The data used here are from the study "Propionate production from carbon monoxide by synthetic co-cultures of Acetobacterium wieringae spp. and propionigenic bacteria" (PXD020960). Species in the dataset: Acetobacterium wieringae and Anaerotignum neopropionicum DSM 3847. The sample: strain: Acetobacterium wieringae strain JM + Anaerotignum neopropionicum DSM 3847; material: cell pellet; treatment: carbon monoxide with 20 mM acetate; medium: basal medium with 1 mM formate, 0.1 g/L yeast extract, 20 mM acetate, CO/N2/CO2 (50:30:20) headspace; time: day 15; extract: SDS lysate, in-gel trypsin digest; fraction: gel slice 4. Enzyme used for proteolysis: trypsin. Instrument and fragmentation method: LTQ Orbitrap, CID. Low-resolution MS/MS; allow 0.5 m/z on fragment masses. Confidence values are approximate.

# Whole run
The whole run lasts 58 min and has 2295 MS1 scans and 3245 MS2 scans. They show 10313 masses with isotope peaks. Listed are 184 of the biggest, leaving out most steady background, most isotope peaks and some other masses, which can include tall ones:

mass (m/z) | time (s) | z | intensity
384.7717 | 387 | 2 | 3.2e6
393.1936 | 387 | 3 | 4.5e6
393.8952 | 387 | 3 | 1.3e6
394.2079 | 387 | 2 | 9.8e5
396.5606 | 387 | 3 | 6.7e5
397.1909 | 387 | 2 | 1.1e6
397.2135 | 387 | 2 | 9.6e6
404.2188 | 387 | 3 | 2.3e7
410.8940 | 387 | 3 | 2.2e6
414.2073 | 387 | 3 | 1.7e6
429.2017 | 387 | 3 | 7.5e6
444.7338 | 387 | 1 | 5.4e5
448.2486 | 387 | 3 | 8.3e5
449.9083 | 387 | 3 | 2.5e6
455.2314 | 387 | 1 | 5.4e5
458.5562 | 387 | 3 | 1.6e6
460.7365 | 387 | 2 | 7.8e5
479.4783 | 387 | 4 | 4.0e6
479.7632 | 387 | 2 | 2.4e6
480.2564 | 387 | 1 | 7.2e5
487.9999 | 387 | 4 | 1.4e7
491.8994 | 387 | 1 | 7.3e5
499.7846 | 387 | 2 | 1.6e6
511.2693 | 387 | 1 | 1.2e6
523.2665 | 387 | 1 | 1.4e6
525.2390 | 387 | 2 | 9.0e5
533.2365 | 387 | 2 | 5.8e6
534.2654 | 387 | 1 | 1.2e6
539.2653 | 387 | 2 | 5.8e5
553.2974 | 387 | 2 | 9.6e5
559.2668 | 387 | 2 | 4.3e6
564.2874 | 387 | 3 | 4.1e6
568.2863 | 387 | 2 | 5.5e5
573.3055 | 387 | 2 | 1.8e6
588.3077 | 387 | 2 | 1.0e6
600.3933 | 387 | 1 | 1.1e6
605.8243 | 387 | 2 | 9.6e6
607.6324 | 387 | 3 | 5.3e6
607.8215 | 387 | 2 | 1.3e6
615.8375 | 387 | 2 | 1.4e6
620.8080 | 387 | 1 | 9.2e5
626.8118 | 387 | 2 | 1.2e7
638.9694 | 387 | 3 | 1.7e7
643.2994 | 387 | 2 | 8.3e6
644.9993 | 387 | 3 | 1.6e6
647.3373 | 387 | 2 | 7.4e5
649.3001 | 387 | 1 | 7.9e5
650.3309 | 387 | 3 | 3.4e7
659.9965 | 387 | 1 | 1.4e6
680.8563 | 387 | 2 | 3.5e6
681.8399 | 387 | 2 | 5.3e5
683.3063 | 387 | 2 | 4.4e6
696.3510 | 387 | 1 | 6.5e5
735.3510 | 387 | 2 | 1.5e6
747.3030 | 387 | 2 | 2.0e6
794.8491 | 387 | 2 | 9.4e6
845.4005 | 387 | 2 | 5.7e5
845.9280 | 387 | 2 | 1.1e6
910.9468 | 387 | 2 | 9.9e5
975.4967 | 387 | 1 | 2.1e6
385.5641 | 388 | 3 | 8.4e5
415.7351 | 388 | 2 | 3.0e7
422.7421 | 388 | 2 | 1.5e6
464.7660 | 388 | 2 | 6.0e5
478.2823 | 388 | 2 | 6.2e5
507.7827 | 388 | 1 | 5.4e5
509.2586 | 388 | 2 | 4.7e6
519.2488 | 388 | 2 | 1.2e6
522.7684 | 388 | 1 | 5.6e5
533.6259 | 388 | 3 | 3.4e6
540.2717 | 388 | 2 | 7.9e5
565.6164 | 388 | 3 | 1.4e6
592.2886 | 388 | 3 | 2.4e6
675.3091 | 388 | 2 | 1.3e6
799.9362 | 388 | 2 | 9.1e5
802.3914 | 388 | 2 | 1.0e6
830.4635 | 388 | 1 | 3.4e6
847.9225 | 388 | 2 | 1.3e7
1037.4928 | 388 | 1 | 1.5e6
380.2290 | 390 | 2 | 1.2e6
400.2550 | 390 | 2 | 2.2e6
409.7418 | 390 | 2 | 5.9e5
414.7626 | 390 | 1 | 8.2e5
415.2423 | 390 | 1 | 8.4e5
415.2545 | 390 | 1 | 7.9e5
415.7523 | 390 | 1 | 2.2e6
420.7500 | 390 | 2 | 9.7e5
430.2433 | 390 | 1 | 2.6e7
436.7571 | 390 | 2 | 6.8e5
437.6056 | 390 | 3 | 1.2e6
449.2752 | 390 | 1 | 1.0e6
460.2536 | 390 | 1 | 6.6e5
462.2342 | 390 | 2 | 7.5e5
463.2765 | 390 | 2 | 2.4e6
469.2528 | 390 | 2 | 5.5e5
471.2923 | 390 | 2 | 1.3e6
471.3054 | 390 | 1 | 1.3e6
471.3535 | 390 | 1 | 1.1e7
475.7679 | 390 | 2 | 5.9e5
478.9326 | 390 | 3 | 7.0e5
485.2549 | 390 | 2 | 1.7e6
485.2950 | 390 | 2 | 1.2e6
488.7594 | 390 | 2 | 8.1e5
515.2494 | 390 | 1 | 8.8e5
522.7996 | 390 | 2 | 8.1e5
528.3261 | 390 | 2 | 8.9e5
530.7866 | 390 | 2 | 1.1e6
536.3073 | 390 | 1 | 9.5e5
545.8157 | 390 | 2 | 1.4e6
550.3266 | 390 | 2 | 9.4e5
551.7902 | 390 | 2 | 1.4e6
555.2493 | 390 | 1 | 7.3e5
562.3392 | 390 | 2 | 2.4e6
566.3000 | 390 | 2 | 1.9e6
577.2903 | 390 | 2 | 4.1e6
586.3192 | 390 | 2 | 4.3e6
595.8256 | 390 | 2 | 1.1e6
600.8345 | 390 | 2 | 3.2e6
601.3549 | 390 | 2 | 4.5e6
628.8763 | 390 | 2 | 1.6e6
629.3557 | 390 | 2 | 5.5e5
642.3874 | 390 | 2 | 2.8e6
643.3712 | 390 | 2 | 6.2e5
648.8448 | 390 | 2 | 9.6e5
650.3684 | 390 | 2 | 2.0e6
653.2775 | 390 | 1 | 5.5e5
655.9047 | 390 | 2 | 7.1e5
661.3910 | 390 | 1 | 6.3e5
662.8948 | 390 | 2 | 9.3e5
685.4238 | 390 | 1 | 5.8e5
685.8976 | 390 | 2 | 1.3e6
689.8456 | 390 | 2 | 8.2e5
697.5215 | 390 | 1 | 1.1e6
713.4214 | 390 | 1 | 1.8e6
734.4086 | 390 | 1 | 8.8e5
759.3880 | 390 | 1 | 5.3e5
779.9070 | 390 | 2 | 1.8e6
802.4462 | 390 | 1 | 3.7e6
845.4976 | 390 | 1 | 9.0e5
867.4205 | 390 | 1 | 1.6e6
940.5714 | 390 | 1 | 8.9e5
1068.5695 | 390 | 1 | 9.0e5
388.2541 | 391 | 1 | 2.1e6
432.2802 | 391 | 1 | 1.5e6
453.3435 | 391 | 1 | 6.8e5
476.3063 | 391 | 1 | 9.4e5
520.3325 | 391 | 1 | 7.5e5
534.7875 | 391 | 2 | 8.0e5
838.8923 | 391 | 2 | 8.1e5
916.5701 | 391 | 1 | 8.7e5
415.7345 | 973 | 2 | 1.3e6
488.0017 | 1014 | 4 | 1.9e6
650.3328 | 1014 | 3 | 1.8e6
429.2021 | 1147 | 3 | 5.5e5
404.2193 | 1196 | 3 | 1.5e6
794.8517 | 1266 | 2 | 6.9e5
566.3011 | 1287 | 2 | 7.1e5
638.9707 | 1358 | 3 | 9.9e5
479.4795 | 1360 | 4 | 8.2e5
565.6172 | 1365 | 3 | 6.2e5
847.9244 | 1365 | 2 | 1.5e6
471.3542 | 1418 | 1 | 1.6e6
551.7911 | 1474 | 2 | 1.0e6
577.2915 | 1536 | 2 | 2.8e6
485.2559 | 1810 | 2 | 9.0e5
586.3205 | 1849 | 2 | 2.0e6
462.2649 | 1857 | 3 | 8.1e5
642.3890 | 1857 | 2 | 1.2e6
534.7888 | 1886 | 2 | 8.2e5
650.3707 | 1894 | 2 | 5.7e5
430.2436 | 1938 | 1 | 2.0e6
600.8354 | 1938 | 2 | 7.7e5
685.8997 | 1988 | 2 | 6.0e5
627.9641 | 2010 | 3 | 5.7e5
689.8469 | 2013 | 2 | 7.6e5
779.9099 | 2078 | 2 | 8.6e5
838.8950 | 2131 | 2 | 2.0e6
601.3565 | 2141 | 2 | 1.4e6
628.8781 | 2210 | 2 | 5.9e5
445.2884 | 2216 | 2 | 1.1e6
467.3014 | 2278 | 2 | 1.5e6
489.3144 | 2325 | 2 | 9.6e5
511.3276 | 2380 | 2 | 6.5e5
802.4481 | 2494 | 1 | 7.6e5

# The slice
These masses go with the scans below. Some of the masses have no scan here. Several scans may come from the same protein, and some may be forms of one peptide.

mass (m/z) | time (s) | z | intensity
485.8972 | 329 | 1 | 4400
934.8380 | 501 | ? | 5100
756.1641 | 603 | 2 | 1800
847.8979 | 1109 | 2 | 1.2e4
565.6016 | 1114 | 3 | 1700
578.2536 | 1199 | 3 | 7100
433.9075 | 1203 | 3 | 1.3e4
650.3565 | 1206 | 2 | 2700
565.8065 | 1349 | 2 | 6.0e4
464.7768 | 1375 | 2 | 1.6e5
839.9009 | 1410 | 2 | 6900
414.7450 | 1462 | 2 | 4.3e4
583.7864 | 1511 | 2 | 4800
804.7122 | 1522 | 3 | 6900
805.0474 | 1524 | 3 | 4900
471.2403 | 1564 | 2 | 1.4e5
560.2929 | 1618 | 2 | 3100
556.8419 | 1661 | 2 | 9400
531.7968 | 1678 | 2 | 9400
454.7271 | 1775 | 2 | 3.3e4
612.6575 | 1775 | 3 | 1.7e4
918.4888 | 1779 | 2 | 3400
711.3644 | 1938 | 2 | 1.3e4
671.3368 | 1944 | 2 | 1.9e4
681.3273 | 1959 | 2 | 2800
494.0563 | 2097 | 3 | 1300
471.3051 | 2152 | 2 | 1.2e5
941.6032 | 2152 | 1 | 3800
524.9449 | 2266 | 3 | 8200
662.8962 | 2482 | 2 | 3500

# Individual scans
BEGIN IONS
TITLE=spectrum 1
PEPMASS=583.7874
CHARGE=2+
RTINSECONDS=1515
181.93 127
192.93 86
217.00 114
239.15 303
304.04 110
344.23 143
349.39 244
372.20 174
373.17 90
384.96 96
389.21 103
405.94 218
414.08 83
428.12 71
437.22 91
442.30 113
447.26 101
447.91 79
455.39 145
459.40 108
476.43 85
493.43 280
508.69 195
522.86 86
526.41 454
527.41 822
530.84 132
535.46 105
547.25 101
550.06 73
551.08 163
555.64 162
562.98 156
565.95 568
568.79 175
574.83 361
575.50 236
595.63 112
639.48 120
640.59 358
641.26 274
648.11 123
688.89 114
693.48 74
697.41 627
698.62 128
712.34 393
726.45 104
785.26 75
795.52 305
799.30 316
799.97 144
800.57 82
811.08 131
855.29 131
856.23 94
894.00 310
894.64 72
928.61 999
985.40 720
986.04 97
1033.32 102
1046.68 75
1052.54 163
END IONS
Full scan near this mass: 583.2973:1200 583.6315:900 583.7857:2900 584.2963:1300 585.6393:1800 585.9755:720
Rank 1: KGDLINASEGY
Estimated probability: 99%
Source protein: Large ribosomal subunit protein bL9 (rplI, A0A136WBW9, Anaerotignum neopropionicum)
Annotated peaks:
181.93  y1
239.15  y2
455.39  y4
526.41  y5
640.59  y6
414.08  b4
527.41  b5
641.26  b6
712.34  b7
799.30  b8
928.61  b9
985.40  b10
437.22  y4-H2O
574.83  parent-H2O^2

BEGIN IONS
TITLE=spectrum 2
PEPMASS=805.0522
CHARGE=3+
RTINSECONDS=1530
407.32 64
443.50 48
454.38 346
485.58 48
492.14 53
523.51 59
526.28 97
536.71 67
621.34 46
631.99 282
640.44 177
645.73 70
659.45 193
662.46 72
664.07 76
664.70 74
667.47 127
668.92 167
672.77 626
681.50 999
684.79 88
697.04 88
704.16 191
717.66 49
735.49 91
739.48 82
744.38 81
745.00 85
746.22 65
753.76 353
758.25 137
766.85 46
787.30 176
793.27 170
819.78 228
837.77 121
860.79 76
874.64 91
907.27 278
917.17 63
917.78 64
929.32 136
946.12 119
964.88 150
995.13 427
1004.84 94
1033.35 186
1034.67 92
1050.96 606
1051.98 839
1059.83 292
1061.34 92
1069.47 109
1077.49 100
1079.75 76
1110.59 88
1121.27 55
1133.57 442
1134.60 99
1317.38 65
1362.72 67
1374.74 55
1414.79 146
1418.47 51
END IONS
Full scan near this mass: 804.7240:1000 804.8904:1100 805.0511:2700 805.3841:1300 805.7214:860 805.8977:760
Rank 1: HVGEIEGANGIGQVGSPAC[+57.0215]GDIM[+15.9949]K isolated at M+1
Estimated probability: 98%
Source protein: Iron-sulfur cluster assembly scaffold protein (iscU_1, A0A1F2PHE5, Acetobacterium wieringae)
Annotated peaks:
526.28  y10^2
874.64  y18^2
995.13  y20^2
793.27  b8
1077.49  b11
631.99  b13^2
681.50  b14^2
1418.47  b15
837.77  b18^2
917.78  b19^2
946.12  b20^2
1133.57  b23^2
1033.35  y10-H2O
704.16  b7-H2O
454.38  b9^2 or y8^2
672.77  b14-H2O^2 or b14-NH3^2
744.38  b16-H2O^2 or y15-H2O^2
753.76  y15^2 or b16^2
907.27  y8 or b9
1050.96  b22-H2O^2 or y21-H2O^2
1059.83  y21^2 or b22^2

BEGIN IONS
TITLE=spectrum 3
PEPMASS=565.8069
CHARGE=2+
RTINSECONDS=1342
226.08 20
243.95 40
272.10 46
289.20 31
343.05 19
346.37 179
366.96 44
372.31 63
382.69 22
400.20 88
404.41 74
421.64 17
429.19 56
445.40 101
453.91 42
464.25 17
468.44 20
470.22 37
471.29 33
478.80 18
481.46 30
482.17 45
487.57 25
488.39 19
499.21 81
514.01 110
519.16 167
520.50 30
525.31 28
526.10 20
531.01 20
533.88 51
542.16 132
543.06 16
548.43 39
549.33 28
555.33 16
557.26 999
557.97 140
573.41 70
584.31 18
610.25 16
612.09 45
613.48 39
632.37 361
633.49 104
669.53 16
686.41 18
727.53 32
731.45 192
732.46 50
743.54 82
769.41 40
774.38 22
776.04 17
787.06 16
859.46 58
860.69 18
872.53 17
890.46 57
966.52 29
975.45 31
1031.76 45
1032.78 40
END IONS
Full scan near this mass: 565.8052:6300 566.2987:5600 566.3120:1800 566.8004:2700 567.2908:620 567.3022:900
Rank 1: VGDQVIDGSIK
Estimated probability: 99%
Source protein: ATP synthase subunit delta (atpH_2, A0A1F2PHD7, Acetobacterium wieringae)
Annotated peaks:
519.16  y5
632.37  y6
731.45  y7
859.46  y8
272.10  b3
400.20  b4
499.21  b5
482.17  b5-NH3
966.52  b10-H2O
557.26  parent-H2O^2
633.49  y6 iso1
732.46  y7 iso1

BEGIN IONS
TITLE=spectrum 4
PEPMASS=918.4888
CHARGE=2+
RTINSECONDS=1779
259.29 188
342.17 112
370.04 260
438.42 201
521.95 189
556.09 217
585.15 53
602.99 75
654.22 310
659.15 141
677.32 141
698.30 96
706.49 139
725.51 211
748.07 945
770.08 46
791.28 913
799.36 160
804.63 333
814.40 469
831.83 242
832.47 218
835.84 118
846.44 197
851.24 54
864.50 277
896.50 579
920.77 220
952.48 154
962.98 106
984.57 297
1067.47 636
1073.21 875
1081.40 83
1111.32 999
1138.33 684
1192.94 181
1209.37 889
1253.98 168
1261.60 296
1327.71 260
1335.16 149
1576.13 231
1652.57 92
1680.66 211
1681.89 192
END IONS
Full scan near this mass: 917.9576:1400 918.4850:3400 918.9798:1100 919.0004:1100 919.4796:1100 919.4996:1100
Rank 1: AAVDAGAAAADKVGQVVSVH
Estimated probability: 99%
Source protein: Ethanolamine utilization microcompartment protein EutM (pduA_1, A0A1F2PGB8, Acetobacterium wieringae)
Annotated peaks:
342.17  y3
952.48  y9
1067.47  y10
1138.33  y11
1209.37  y12
556.09  b7
1111.32  b13
585.15  b14^2
748.07  b17^2
791.28  b18^2
1680.66  b19
698.30  b9 or b16^2

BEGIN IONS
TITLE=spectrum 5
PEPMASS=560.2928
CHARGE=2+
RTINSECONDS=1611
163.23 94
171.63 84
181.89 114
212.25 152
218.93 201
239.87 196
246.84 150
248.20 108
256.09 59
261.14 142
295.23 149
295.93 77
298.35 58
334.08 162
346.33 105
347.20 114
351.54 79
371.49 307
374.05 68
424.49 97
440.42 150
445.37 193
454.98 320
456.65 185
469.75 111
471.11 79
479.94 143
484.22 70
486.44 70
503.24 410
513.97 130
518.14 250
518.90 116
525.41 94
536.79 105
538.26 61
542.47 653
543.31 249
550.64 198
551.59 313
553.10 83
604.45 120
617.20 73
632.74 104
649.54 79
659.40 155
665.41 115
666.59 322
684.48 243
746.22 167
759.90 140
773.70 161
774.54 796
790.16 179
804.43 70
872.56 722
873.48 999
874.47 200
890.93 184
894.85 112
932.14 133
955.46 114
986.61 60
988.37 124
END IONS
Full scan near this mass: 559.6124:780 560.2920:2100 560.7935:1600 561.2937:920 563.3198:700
Rank 1: VFVDGVRVDN
Estimated probability: 85%
Source protein: Alkaline shock protein 23 (CLNEO_06950, A0A136WGJ5, Anaerotignum neopropionicum)
Annotated peaks:
248.20  y2
347.20  y3
503.24  y4
659.40  y6
774.54  y7
873.48  y8
346.33  b3
518.14  b5
617.20  b6
872.56  b8
486.44  y4-NH3
551.59  parent-H2O^2
874.47  y8 iso1

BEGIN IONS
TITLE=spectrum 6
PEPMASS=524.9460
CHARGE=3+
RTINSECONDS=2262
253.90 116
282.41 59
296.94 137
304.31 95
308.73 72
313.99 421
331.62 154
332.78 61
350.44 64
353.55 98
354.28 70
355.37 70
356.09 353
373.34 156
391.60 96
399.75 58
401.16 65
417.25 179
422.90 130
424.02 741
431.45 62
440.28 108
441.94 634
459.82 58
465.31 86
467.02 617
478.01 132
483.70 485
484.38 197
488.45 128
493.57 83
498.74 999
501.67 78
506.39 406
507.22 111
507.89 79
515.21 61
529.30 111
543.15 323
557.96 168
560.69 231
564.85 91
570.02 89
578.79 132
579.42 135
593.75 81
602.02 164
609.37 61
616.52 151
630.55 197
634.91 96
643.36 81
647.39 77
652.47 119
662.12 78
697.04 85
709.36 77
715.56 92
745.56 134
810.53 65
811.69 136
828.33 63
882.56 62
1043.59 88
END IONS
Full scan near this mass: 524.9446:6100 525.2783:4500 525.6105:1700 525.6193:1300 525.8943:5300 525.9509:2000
Rank 1: GVLTTENIEQAIER
Estimated probability: 99%
Source protein: 6,7-dimethyl-8-ribityllumazine synthase (ribH, A0A1F2PIK7, Acetobacterium wieringae)
Annotated peaks:
304.31  y2
417.25  y3
488.45  y4
616.52  y5
308.73  y5^2
745.56  y6
373.34  y6^2
602.02  y10^2
652.47  y11^2
715.56  b7
578.79  b11^2
810.53  b8-H2O
570.02  b11-H2O^2

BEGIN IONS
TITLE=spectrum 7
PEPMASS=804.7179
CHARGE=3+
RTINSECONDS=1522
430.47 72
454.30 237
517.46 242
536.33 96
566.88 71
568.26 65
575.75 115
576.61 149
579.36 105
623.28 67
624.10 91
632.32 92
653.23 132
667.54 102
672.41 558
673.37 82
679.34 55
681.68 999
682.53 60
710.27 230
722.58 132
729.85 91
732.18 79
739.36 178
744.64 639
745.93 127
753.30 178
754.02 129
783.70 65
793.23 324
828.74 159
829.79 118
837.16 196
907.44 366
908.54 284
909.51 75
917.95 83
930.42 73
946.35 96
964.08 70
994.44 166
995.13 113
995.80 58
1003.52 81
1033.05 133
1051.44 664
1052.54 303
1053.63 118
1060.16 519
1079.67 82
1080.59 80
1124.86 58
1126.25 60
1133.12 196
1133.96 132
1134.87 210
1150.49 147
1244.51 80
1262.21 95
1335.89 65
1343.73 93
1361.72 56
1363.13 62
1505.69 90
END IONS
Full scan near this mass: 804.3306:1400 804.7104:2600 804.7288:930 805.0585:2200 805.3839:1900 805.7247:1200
Rank 1: HVGEIEGANGIGQVGSPAC[+57.0215]GDIM[+15.9949]K
Estimated probability: 99%
Source protein: Iron-sulfur cluster assembly scaffold protein (iscU_1, A0A1F2PHE5, Acetobacterium wieringae)
Annotated peaks:
579.36  y5
739.36  y6
994.44  y9
1051.44  y10
1150.49  y11
575.75  y11^2
995.80  y20^2
536.33  b5
568.26  b12^2
1361.72  b14
681.68  b14^2
710.27  b15^2
1003.52  b21^2
1079.67  y22-H2O^2
1343.73  b14-H2O
672.41  b14-H2O^2
454.30  b9^2 or y8^2
744.64  b16-H2O^2 or y15-H2O^2
753.30  y15^2 or b16^2
907.44  y8 or b9
946.35  b20^2 or b10-H2O
1060.16  y21^2 or b22^2
1505.69  y15 or b16
1052.54  y10 iso1

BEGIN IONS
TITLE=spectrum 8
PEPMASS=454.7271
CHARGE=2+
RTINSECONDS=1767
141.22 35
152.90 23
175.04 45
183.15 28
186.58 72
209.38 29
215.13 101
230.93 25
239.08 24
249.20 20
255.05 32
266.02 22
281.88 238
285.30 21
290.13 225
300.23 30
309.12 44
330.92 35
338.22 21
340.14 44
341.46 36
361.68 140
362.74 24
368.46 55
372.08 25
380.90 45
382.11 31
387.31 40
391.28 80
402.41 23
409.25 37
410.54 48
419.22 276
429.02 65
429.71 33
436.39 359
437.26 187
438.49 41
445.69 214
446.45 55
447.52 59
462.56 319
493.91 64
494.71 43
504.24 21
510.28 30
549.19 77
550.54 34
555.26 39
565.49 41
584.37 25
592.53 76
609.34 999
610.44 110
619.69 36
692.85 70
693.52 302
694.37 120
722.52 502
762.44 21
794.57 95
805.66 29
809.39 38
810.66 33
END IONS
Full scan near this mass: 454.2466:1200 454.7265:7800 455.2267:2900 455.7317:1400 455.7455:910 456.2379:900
Rank 1: VSIFGDDR
Estimated probability: 99%
Source protein: Ribosome-binding factor A (rbfA, A0A1F2PDJ3, Acetobacterium wieringae)
Annotated peaks:
290.13  y2
462.56  y4
609.34  y5
722.52  y6
361.68  y6^2
300.23  b3
447.52  b4
387.31  y3-H2O
445.69  parent-H2O^2
610.44  y5 iso1

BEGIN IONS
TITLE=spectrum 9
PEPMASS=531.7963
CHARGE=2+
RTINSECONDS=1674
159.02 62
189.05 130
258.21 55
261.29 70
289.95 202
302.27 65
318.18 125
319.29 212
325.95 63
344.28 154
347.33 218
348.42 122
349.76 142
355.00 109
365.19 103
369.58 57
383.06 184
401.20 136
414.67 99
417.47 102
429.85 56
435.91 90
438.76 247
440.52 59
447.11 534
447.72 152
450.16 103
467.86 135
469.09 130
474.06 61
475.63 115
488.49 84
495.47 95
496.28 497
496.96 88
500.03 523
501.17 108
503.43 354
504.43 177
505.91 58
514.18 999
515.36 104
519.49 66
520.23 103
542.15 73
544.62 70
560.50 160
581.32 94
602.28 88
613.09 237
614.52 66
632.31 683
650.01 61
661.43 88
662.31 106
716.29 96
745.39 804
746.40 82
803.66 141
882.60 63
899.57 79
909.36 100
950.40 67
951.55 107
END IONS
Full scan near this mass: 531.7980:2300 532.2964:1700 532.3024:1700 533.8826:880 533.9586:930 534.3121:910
Rank 1: LGM[+15.9949]IEGVSIK
Estimated probability: 95%
Source protein: Iron-only hydrogenase system regulator (FXB42_07360, A0A5D0WN51, Acetobacterium wieringae)
Annotated peaks:
347.33  y3
503.43  y5
632.31  y6
745.39  y7
447.11  y8^2
475.63  y9^2
318.18  b3
560.50  b5
716.29  b7
803.66  b8
614.52  y6-H2O
899.57  b9-NH3
746.40  y7 iso1

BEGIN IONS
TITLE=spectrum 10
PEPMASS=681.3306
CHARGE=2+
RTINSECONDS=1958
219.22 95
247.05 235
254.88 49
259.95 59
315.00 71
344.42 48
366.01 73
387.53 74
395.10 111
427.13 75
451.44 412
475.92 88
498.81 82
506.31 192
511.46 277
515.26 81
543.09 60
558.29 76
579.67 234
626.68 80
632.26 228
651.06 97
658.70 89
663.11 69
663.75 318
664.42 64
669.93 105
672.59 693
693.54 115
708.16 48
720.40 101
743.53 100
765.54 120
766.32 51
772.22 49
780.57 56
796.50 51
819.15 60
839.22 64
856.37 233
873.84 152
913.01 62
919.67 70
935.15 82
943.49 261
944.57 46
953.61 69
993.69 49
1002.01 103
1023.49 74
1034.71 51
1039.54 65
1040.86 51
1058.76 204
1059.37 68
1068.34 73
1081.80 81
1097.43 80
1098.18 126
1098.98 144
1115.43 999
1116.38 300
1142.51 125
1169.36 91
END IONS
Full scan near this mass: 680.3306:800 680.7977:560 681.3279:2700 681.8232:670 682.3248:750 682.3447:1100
Rank 1: VFGDSYNQYLR
Estimated probability: 99%
Source protein: ATP synthase subunit delta (atpH_2, A0A1F2PHD7, Acetobacterium wieringae)
Annotated peaks:
451.44  y3
693.54  y5
856.37  y6
943.49  y7
1058.76  y8
1115.43  y9
558.29  y9^2
632.26  y10^2
247.05  b2
506.31  b5
765.54  b7-H2O
219.22  a2
672.59  parent-H2O^2
944.57  y7 iso1
1116.38  y9 iso1

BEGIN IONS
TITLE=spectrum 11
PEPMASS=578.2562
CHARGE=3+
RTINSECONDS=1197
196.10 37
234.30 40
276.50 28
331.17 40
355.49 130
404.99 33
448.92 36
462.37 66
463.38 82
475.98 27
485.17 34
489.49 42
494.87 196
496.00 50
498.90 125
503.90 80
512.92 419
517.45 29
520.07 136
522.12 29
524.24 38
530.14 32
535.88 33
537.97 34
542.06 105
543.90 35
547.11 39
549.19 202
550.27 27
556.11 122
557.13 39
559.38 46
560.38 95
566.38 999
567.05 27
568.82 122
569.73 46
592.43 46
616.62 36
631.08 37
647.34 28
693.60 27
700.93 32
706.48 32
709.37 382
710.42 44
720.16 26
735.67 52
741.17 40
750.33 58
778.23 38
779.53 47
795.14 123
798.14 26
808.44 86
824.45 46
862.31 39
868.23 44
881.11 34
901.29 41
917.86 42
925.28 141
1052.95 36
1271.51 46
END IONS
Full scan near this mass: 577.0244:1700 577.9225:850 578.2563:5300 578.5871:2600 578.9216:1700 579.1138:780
Rank 1: GSTTHYDYVC[+57.0215]SEVSK
Estimated probability: 99%
Source protein: 6,7-dimethyl-8-ribityllumazine synthase (ribH, A0A1F2PIK7, Acetobacterium wieringae)
Annotated peaks:
234.30  y2
462.37  y4
549.19  y5
709.37  y6
355.49  y6^2
808.44  y7
404.99  y7^2
543.90  y9^2
795.14  y13^2
647.34  b6
925.28  b8
463.38  b8^2
512.92  b9^2
1271.51  b11
700.93  b12^2
750.33  b13^2
503.90  b9-H2O^2
550.27  y5 iso1
710.42  y6 iso1

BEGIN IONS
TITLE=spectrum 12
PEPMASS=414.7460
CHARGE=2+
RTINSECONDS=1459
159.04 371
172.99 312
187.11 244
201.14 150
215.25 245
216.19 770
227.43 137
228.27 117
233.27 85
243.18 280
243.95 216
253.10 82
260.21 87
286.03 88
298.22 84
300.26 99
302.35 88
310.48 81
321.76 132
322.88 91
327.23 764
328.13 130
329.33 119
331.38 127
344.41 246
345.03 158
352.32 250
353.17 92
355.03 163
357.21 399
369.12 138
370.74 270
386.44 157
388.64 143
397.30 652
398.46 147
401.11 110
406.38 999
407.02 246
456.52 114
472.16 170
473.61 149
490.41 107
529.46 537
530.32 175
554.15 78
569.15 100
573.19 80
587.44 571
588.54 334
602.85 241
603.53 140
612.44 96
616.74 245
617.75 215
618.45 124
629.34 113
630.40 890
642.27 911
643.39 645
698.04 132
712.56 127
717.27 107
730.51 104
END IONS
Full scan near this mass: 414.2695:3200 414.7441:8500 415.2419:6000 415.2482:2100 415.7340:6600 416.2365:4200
Rank 1: VSIGDPIK
Estimated probability: 55%
Source protein: Large ribosomal subunit protein bL9 (rplI, A0A136WBW9, Anaerotignum neopropionicum), if the peptide is right
Annotated peaks:
260.21  y2
529.46  y5
642.27  y6
187.11  b2
300.26  b3
243.18  y2-NH3
159.04  a2
357.21  y3 or b4
472.16  b5 or y4
530.32  y5 iso1

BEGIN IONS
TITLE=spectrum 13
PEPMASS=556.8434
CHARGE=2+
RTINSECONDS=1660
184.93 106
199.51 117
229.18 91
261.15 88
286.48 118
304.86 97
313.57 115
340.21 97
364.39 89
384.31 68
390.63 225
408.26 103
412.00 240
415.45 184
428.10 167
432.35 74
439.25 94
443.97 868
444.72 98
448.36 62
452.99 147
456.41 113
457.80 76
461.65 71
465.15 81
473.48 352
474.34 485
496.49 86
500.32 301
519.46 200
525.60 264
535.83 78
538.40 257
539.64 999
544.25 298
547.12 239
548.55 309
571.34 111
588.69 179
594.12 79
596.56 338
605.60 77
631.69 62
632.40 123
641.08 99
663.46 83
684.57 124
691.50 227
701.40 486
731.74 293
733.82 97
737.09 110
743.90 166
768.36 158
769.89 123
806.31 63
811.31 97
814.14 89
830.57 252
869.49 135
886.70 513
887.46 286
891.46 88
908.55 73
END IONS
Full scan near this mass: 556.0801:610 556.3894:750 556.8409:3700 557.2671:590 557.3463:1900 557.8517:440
Rank 1: LLGGAIDGLKR
Estimated probability: 99%
Source protein: 6,7-dimethyl-8-ribityllumazine synthase (ribH, A0A1F2PIK7, Acetobacterium wieringae)
Annotated peaks:
473.48  y4
588.69  y5
701.40  y6
415.45  y8^2
886.70  y9
443.97  y9^2
500.32  y10^2
525.60  b6
456.41  y4-NH3
684.57  y6-NH3
384.31  a5

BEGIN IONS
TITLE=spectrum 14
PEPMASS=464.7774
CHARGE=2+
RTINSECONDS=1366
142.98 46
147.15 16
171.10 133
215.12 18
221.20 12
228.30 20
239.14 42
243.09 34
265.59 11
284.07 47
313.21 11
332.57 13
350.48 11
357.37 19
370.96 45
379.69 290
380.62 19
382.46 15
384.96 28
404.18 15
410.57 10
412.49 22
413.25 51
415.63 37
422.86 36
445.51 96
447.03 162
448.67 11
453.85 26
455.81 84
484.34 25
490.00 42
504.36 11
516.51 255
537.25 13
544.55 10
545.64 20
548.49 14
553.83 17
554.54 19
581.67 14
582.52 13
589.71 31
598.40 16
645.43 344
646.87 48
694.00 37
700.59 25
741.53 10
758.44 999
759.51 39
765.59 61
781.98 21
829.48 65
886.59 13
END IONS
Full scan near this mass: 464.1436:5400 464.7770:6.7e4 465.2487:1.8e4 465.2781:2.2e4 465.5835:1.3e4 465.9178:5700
Rank 1: VALEANLAK
Estimated probability: 99%
Source protein: ATP synthase subunit delta (atpH_2, A0A1F2PHD7, Acetobacterium wieringae)
Annotated peaks:
516.51  y5
645.43  y6
758.44  y7
379.69  y7^2
829.48  y8
171.10  b2
284.07  b3
413.25  b4
484.34  b5
455.81  parent-H2O^2
759.51  y7 iso1

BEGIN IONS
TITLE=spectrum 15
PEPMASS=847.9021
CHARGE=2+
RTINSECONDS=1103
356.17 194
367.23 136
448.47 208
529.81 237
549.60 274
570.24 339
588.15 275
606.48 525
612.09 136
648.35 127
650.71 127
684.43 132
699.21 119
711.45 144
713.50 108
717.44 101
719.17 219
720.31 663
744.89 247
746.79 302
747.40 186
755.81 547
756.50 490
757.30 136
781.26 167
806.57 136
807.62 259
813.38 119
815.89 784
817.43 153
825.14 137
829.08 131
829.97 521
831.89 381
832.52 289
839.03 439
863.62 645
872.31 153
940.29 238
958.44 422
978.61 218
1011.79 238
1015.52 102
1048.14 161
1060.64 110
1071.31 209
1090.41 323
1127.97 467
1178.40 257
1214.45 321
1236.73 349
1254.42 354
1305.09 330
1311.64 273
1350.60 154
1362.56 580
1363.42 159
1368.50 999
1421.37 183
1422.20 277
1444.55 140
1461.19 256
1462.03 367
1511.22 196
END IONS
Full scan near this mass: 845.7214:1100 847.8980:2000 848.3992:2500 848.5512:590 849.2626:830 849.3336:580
Rank 1: IAAAGGM[+15.9949]EDGSIGTDVSK
Estimated probability: 99%
Source protein: phosphoenolpyruvate--glycerone phosphotransferase (dhaM_1, A0A1F2PMS7, Acetobacterium wieringae)
Annotated peaks:
448.47  y4
549.60  y5
606.48  y6
806.57  y8
863.62  y9
978.61  y10
1254.42  y12
1311.64  y13
1368.50  y14
720.31  y15^2
755.81  y16^2
588.15  b7
717.44  b8
832.52  b9
1362.56  b15
1350.60  y14-H2O
570.24  b7-H2O
699.21  b8-H2O
958.44  b11-H2O
356.17  a5
839.03  parent-H2O^2
1363.42  b15 iso1

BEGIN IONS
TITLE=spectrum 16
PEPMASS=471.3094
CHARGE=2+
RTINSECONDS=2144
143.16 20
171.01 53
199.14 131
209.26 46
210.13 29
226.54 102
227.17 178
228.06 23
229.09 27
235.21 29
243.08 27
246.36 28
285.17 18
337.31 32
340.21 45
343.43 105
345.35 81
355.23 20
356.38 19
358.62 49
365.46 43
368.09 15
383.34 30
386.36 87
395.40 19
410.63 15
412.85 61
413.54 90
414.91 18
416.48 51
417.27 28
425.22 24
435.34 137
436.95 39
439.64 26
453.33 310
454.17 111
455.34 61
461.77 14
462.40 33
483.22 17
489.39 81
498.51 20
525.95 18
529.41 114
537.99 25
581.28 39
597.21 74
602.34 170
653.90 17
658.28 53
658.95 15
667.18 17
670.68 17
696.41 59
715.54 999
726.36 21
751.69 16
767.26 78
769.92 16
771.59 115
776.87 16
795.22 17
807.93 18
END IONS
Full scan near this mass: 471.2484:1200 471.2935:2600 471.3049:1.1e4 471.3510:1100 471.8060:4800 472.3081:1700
Rank 1: LILLQDVK
Estimated probability: 95%
Source protein: Large ribosomal subunit protein bL9 (rplI, A0A136WBW9, Anaerotignum neopropionicum)
Annotated peaks:
489.39  y4
602.34  y5
715.54  y6
227.17  b2
340.21  b3
453.33  b4
581.28  b5
696.41  b6
229.09  y2-NH3
209.26  b2-H2O
435.34  b4-H2O
199.14  a2
462.40  parent-H2O^2
454.17  b4 iso1

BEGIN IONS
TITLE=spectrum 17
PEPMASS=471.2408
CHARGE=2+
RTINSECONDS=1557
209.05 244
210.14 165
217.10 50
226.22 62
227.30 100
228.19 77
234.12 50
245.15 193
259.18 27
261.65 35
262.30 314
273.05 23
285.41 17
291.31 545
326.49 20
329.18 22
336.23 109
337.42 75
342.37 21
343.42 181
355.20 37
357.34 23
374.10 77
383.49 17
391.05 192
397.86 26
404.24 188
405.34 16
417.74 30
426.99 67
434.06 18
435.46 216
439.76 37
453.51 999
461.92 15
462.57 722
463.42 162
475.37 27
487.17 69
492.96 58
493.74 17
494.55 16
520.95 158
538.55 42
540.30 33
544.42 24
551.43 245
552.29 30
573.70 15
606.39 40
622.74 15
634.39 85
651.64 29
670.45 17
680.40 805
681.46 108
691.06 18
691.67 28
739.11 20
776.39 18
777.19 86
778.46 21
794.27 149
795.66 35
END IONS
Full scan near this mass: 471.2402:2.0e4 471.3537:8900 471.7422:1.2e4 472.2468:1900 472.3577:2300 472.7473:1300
Rank 1: FNEFIGSK
Estimated probability: 99%
Source protein: 6,7-dimethyl-8-ribityllumazine synthase (ribH, A0A1F2PIK7, Acetobacterium wieringae)
Annotated peaks:
291.31  y3
404.24  y4
551.43  y5
680.40  y6
794.27  y7
262.30  b2
391.05  b3
217.10  y2-NH3
245.15  b2-NH3
374.10  b3-NH3
634.39  b5-NH3
778.46  b7-NH3
462.57  parent-H2O^2
405.34  y4 iso1
552.29  y5 iso1
681.46  y6 iso1

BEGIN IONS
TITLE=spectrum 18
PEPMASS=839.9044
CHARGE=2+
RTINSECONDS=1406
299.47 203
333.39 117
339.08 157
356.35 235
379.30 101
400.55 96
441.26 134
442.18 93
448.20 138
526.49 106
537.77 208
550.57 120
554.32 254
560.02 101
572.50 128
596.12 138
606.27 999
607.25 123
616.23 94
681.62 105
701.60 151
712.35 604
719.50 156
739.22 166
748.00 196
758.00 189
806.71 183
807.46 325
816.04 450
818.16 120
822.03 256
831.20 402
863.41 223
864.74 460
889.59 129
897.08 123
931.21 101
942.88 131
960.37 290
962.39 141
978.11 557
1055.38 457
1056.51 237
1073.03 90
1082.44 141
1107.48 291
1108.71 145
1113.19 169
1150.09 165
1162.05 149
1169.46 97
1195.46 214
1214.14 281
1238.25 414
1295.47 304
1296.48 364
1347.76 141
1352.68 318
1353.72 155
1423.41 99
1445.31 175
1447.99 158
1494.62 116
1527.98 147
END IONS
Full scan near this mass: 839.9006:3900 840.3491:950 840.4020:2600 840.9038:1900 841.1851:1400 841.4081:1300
Against scan 15, this peptide measures about 16.00 Da lighter. The peaks in common include that scan's y4, y6, y9 and y10. Shifted by that mass: that scan's b7 to 572.50, b9 to 816.04, y12 to 1238.25, y13 to 1295.47, y14 to 1352.68.
Rank 1: IAAAGGMEDGSIGTDVSK
Estimated probability: 99%
Source protein: phosphoenolpyruvate--glycerone phosphotransferase (dhaM_1, A0A1F2PMS7, Acetobacterium wieringae)
Annotated peaks:
333.39  y3
448.20  y4
606.27  y6
719.50  y7
863.41  y9
978.11  y10
1107.48  y11
1238.25  y12
1295.47  y13
1352.68  y14
1423.41  y15
712.35  y15^2
1494.62  y16
748.00  y16^2
441.26  b6
572.50  b7
816.04  b9
960.37  b11
1055.38  b12-H2O
554.32  b7-H2O or y11^2
831.20  parent-H2O^2
607.25  y6 iso1
1056.51  b12-H2O iso1
1353.72  y14 iso1

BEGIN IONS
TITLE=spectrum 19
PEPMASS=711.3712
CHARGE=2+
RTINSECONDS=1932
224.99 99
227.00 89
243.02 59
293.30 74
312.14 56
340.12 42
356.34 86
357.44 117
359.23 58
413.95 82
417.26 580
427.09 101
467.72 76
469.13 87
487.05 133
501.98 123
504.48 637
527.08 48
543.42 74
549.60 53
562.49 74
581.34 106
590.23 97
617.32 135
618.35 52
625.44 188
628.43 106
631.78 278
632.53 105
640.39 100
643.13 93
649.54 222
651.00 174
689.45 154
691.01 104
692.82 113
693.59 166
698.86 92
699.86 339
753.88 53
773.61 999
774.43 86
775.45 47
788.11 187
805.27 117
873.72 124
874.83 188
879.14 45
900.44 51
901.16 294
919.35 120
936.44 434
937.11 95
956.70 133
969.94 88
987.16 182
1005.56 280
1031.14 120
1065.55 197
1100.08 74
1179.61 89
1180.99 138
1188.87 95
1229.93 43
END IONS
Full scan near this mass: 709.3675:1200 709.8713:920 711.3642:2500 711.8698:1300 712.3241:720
Rank 1: LENEYGVISIER
Estimated probability: 95%
Source protein: Alkaline shock protein 23 (CLNEO_06950, A0A136WGJ5, Anaerotignum neopropionicum)
Annotated peaks:
417.26  y3
504.48  y4
617.32  y5
773.61  y7
936.44  y8
1065.55  y9
1179.61  y10
243.02  b2
357.44  b3
649.54  b5
805.27  b7
1005.56  b9
340.12  b3-NH3
689.45  b6-NH3
900.44  b8-H2O
469.13  b4-NH3 or y8^2
618.35  y5 iso1
774.43  y7 iso1

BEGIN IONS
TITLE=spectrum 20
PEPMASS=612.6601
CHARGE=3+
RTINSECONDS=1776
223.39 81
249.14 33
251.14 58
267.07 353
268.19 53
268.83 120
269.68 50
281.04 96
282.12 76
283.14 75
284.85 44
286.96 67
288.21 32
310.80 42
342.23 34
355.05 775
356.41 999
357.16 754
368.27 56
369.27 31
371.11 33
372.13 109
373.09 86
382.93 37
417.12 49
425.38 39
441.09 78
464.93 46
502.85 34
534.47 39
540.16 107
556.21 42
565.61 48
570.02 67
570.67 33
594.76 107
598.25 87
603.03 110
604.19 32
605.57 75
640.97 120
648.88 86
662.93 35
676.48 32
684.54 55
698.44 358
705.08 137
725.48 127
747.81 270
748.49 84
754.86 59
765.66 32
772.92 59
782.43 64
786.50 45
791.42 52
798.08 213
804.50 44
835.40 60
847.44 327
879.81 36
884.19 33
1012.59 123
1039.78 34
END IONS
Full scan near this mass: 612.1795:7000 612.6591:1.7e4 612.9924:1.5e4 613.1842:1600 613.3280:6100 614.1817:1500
The same neutral mass as scan 4, in a different charge state and at about the same time. The peaks in common include scan 4's b17^2, b18^2 and y3.
Rank 1: AAVDAGAAAADKVGQVVSVH
Estimated probability: 99%
Source protein: Ethanolamine utilization microcompartment protein EutM (pduA_1, A0A1F2PGB8, Acetobacterium wieringae)
Annotated peaks:
342.23  y3
540.16  y5
725.48  y7
534.47  y10^2
570.02  y11^2
605.57  y12^2
640.97  y13^2
676.48  y14^2
705.08  y15^2
798.08  y17^2
847.44  y18^2
1012.59  b12
648.88  b15^2
747.81  b17^2
791.42  b18^2
698.44  b9 or b16^2

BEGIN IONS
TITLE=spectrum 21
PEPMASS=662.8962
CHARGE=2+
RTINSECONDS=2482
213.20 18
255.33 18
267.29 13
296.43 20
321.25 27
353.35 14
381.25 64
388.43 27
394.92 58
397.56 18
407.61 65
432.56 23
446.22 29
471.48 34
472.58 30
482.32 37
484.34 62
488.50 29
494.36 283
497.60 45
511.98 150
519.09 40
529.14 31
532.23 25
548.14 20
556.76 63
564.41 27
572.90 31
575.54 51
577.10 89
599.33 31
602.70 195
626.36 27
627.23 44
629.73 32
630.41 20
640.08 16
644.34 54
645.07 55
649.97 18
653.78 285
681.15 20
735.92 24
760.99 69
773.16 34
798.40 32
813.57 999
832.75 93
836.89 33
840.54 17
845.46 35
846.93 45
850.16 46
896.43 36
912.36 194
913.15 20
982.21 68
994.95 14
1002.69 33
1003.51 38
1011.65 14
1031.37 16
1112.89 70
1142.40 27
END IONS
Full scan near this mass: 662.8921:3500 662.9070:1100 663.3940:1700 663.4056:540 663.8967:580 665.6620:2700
Rank 1: VLTVVPLDEALR
Estimated probability: 90%
Source protein: ATP synthase subunit delta (atpH_2, A0A1F2PHD7, Acetobacterium wieringae)
Annotated peaks:
813.57  y7
912.36  y8
556.76  y10^2
494.36  b5-H2O
484.34  a5
653.78  parent-H2O^2

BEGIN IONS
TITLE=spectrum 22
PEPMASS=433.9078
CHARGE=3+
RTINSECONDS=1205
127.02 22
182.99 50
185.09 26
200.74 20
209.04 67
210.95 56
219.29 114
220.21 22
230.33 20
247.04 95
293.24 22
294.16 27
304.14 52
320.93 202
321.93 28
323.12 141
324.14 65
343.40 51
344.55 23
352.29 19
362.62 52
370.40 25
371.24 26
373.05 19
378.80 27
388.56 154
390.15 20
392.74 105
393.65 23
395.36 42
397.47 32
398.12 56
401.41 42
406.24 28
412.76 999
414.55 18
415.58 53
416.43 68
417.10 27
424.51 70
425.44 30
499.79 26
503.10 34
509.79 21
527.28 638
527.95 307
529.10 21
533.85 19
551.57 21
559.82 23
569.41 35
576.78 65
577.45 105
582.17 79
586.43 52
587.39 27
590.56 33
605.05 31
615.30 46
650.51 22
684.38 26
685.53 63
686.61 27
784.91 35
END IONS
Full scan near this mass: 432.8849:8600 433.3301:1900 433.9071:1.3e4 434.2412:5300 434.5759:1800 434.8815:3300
Rank 1: M[+15.9949]VGIVVVSHSQK
Estimated probability: 99%
Source protein: phosphoenolpyruvate--glycerone phosphotransferase (dhaM_1, A0A1F2PMS7, Acetobacterium wieringae)
Annotated peaks:
586.43  y5
685.53  y6
343.40  y6^2
527.28  y10^2
247.04  b2
304.14  b3
219.29  a2
686.61  y6 iso1

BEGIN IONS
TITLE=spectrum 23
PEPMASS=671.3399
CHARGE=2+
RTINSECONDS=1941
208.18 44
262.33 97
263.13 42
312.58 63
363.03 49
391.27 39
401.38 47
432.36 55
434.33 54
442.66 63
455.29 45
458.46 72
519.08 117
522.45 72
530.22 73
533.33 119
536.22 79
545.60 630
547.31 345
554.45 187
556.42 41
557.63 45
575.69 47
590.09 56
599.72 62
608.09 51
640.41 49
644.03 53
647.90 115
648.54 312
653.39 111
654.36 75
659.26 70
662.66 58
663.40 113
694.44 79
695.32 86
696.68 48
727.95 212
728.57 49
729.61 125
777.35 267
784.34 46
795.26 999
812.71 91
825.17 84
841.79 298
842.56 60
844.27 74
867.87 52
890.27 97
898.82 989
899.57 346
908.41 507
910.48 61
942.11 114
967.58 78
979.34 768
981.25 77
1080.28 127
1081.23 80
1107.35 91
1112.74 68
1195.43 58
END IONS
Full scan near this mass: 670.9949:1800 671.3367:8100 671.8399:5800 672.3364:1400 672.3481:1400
Rank 1: YAQALFDTAVDK
Estimated probability: 99%
Source protein: ATP synthase subunit delta (atpH_2, A0A1F2PHD7, Acetobacterium wieringae)
Annotated peaks:
262.33  y2
432.36  y4
533.33  y5
648.54  y6
795.26  y7
908.41  y8
979.34  y9
1107.35  y10
554.45  y10^2
363.03  b3
547.31  b5
694.44  b6
910.48  b8
981.25  b9
1080.28  b10
1195.43  b11
777.35  y7-H2O
890.27  y8-H2O
530.22  b5-NH3
519.08  a5
1081.23  b10 iso1

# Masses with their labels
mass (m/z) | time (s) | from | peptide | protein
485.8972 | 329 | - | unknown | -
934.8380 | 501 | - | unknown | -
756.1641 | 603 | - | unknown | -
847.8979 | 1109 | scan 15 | IAAAGGM[+15.9949]EDGSIGTDVSK | phosphoenolpyruvate--glycerone phosphotransferase (A0A1F2PMS7)
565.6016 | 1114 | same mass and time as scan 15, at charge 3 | IAAAGGM[+15.9949]EDGSIGTDVSK | phosphoenolpyruvate--glycerone phosphotransferase (A0A1F2PMS7)
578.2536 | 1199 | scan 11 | GSTTHYDYVC[+57.0215]SEVSK | ribH
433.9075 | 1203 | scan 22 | M[+15.9949]VGIVVVSHSQK | phosphoenolpyruvate--glycerone phosphotransferase (A0A1F2PMS7)
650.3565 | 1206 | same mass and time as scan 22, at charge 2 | M[+15.9949]VGIVVVSHSQK | phosphoenolpyruvate--glycerone phosphotransferase (A0A1F2PMS7)
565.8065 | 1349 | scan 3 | VGDQVIDGSIK | ATP synthase subunit delta (A0A1F2PHD7)
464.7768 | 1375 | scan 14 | VALEANLAK | ATP synthase subunit delta (A0A1F2PHD7)
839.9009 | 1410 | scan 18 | IAAAGGMEDGSIGTDVSK | phosphoenolpyruvate--glycerone phosphotransferase (A0A1F2PMS7)
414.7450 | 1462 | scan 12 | VSIGDPIK (uncertain) | rplI, if the peptide is right
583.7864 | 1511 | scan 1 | KGDLINASEGY | rplI
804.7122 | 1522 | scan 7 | HVGEIEGANGIGQVGSPAC[+57.0215]GDIM[+15.9949]K | Iron-sulfur cluster assembly scaffold protein (A0A1F2PHE5)
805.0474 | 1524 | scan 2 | HVGEIEGANGIGQVGSPAC[+57.0215]GDIM[+15.9949]K isolated at M+1 | Iron-sulfur cluster assembly scaffold protein (A0A1F2PHE5)
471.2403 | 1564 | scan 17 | FNEFIGSK | ribH
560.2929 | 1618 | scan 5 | VFVDGVRVDN | Alkaline shock protein 23 (A0A136WGJ5)
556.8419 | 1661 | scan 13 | LLGGAIDGLKR | ribH
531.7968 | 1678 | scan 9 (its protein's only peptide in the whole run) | LGM[+15.9949]IEGVSIK | Iron-only hydrogenase system regulator (A0A5D0WN51) (rests on one peptide)
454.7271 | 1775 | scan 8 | VSIFGDDR | rbfA
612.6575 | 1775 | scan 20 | AAVDAGAAAADKVGQVVSVH | Ethanolamine utilization microcompartment protein EutM (A0A1F2PGB8)
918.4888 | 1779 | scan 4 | AAVDAGAAAADKVGQVVSVH | Ethanolamine utilization microcompartment protein EutM (A0A1F2PGB8)
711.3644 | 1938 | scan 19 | LENEYGVISIER | Alkaline shock protein 23 (A0A136WGJ5)
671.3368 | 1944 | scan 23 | YAQALFDTAVDK | ATP synthase subunit delta (A0A1F2PHD7)
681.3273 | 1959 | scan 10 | VFGDSYNQYLR | ATP synthase subunit delta (A0A1F2PHD7)
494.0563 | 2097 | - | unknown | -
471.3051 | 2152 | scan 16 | LILLQDVK | rplI
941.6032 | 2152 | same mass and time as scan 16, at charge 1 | LILLQDVK | rplI
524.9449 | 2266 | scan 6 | GVLTTENIEQAIER | ribH
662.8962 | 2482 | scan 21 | VLTVVPLDEALR | ATP synthase subunit delta (A0A1F2PHD7)

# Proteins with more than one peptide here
- Scans 1 and 16: 2 peptides of Large ribosomal subunit protein bL9 (rplI, A0A136WBW9, Anaerotignum neopropionicum). These scans cover residues 3-10 and 15-25 of its 148 residues. Scan 12 may belong here too.
- Scans 3, 10, 14, 21 and 23: 5 peptides of ATP synthase subunit delta (atpH_2, A0A1F2PHD7, Acetobacterium wieringae). These scans cover residues 8-19, 63-73, 110-130 and 154-164 of its 180 residues.
- Scans 5 and 19: 2 peptides of Alkaline shock protein 23 (CLNEO_06950, A0A136WGJ5, Anaerotignum neopropionicum). These scans cover residues 5-16 and 109-118 of its 118 residues.
- Scans 6, 11, 13 and 17: 4 peptides of 6,7-dimethyl-8-ribityllumazine synthase (ribH, A0A1F2PIK7, Acetobacterium wieringae). These scans cover residues 22-40, 84-98 and 114-127 of its 155 residues.
- Scans 15, 18 and 22: 2 peptides of phosphoenolpyruvate--glycerone phosphotransferase (dhaM_1, A0A1F2PMS7, Acetobacterium wieringae). These scans cover residues 1-12 and 30-47 of its 127 residues.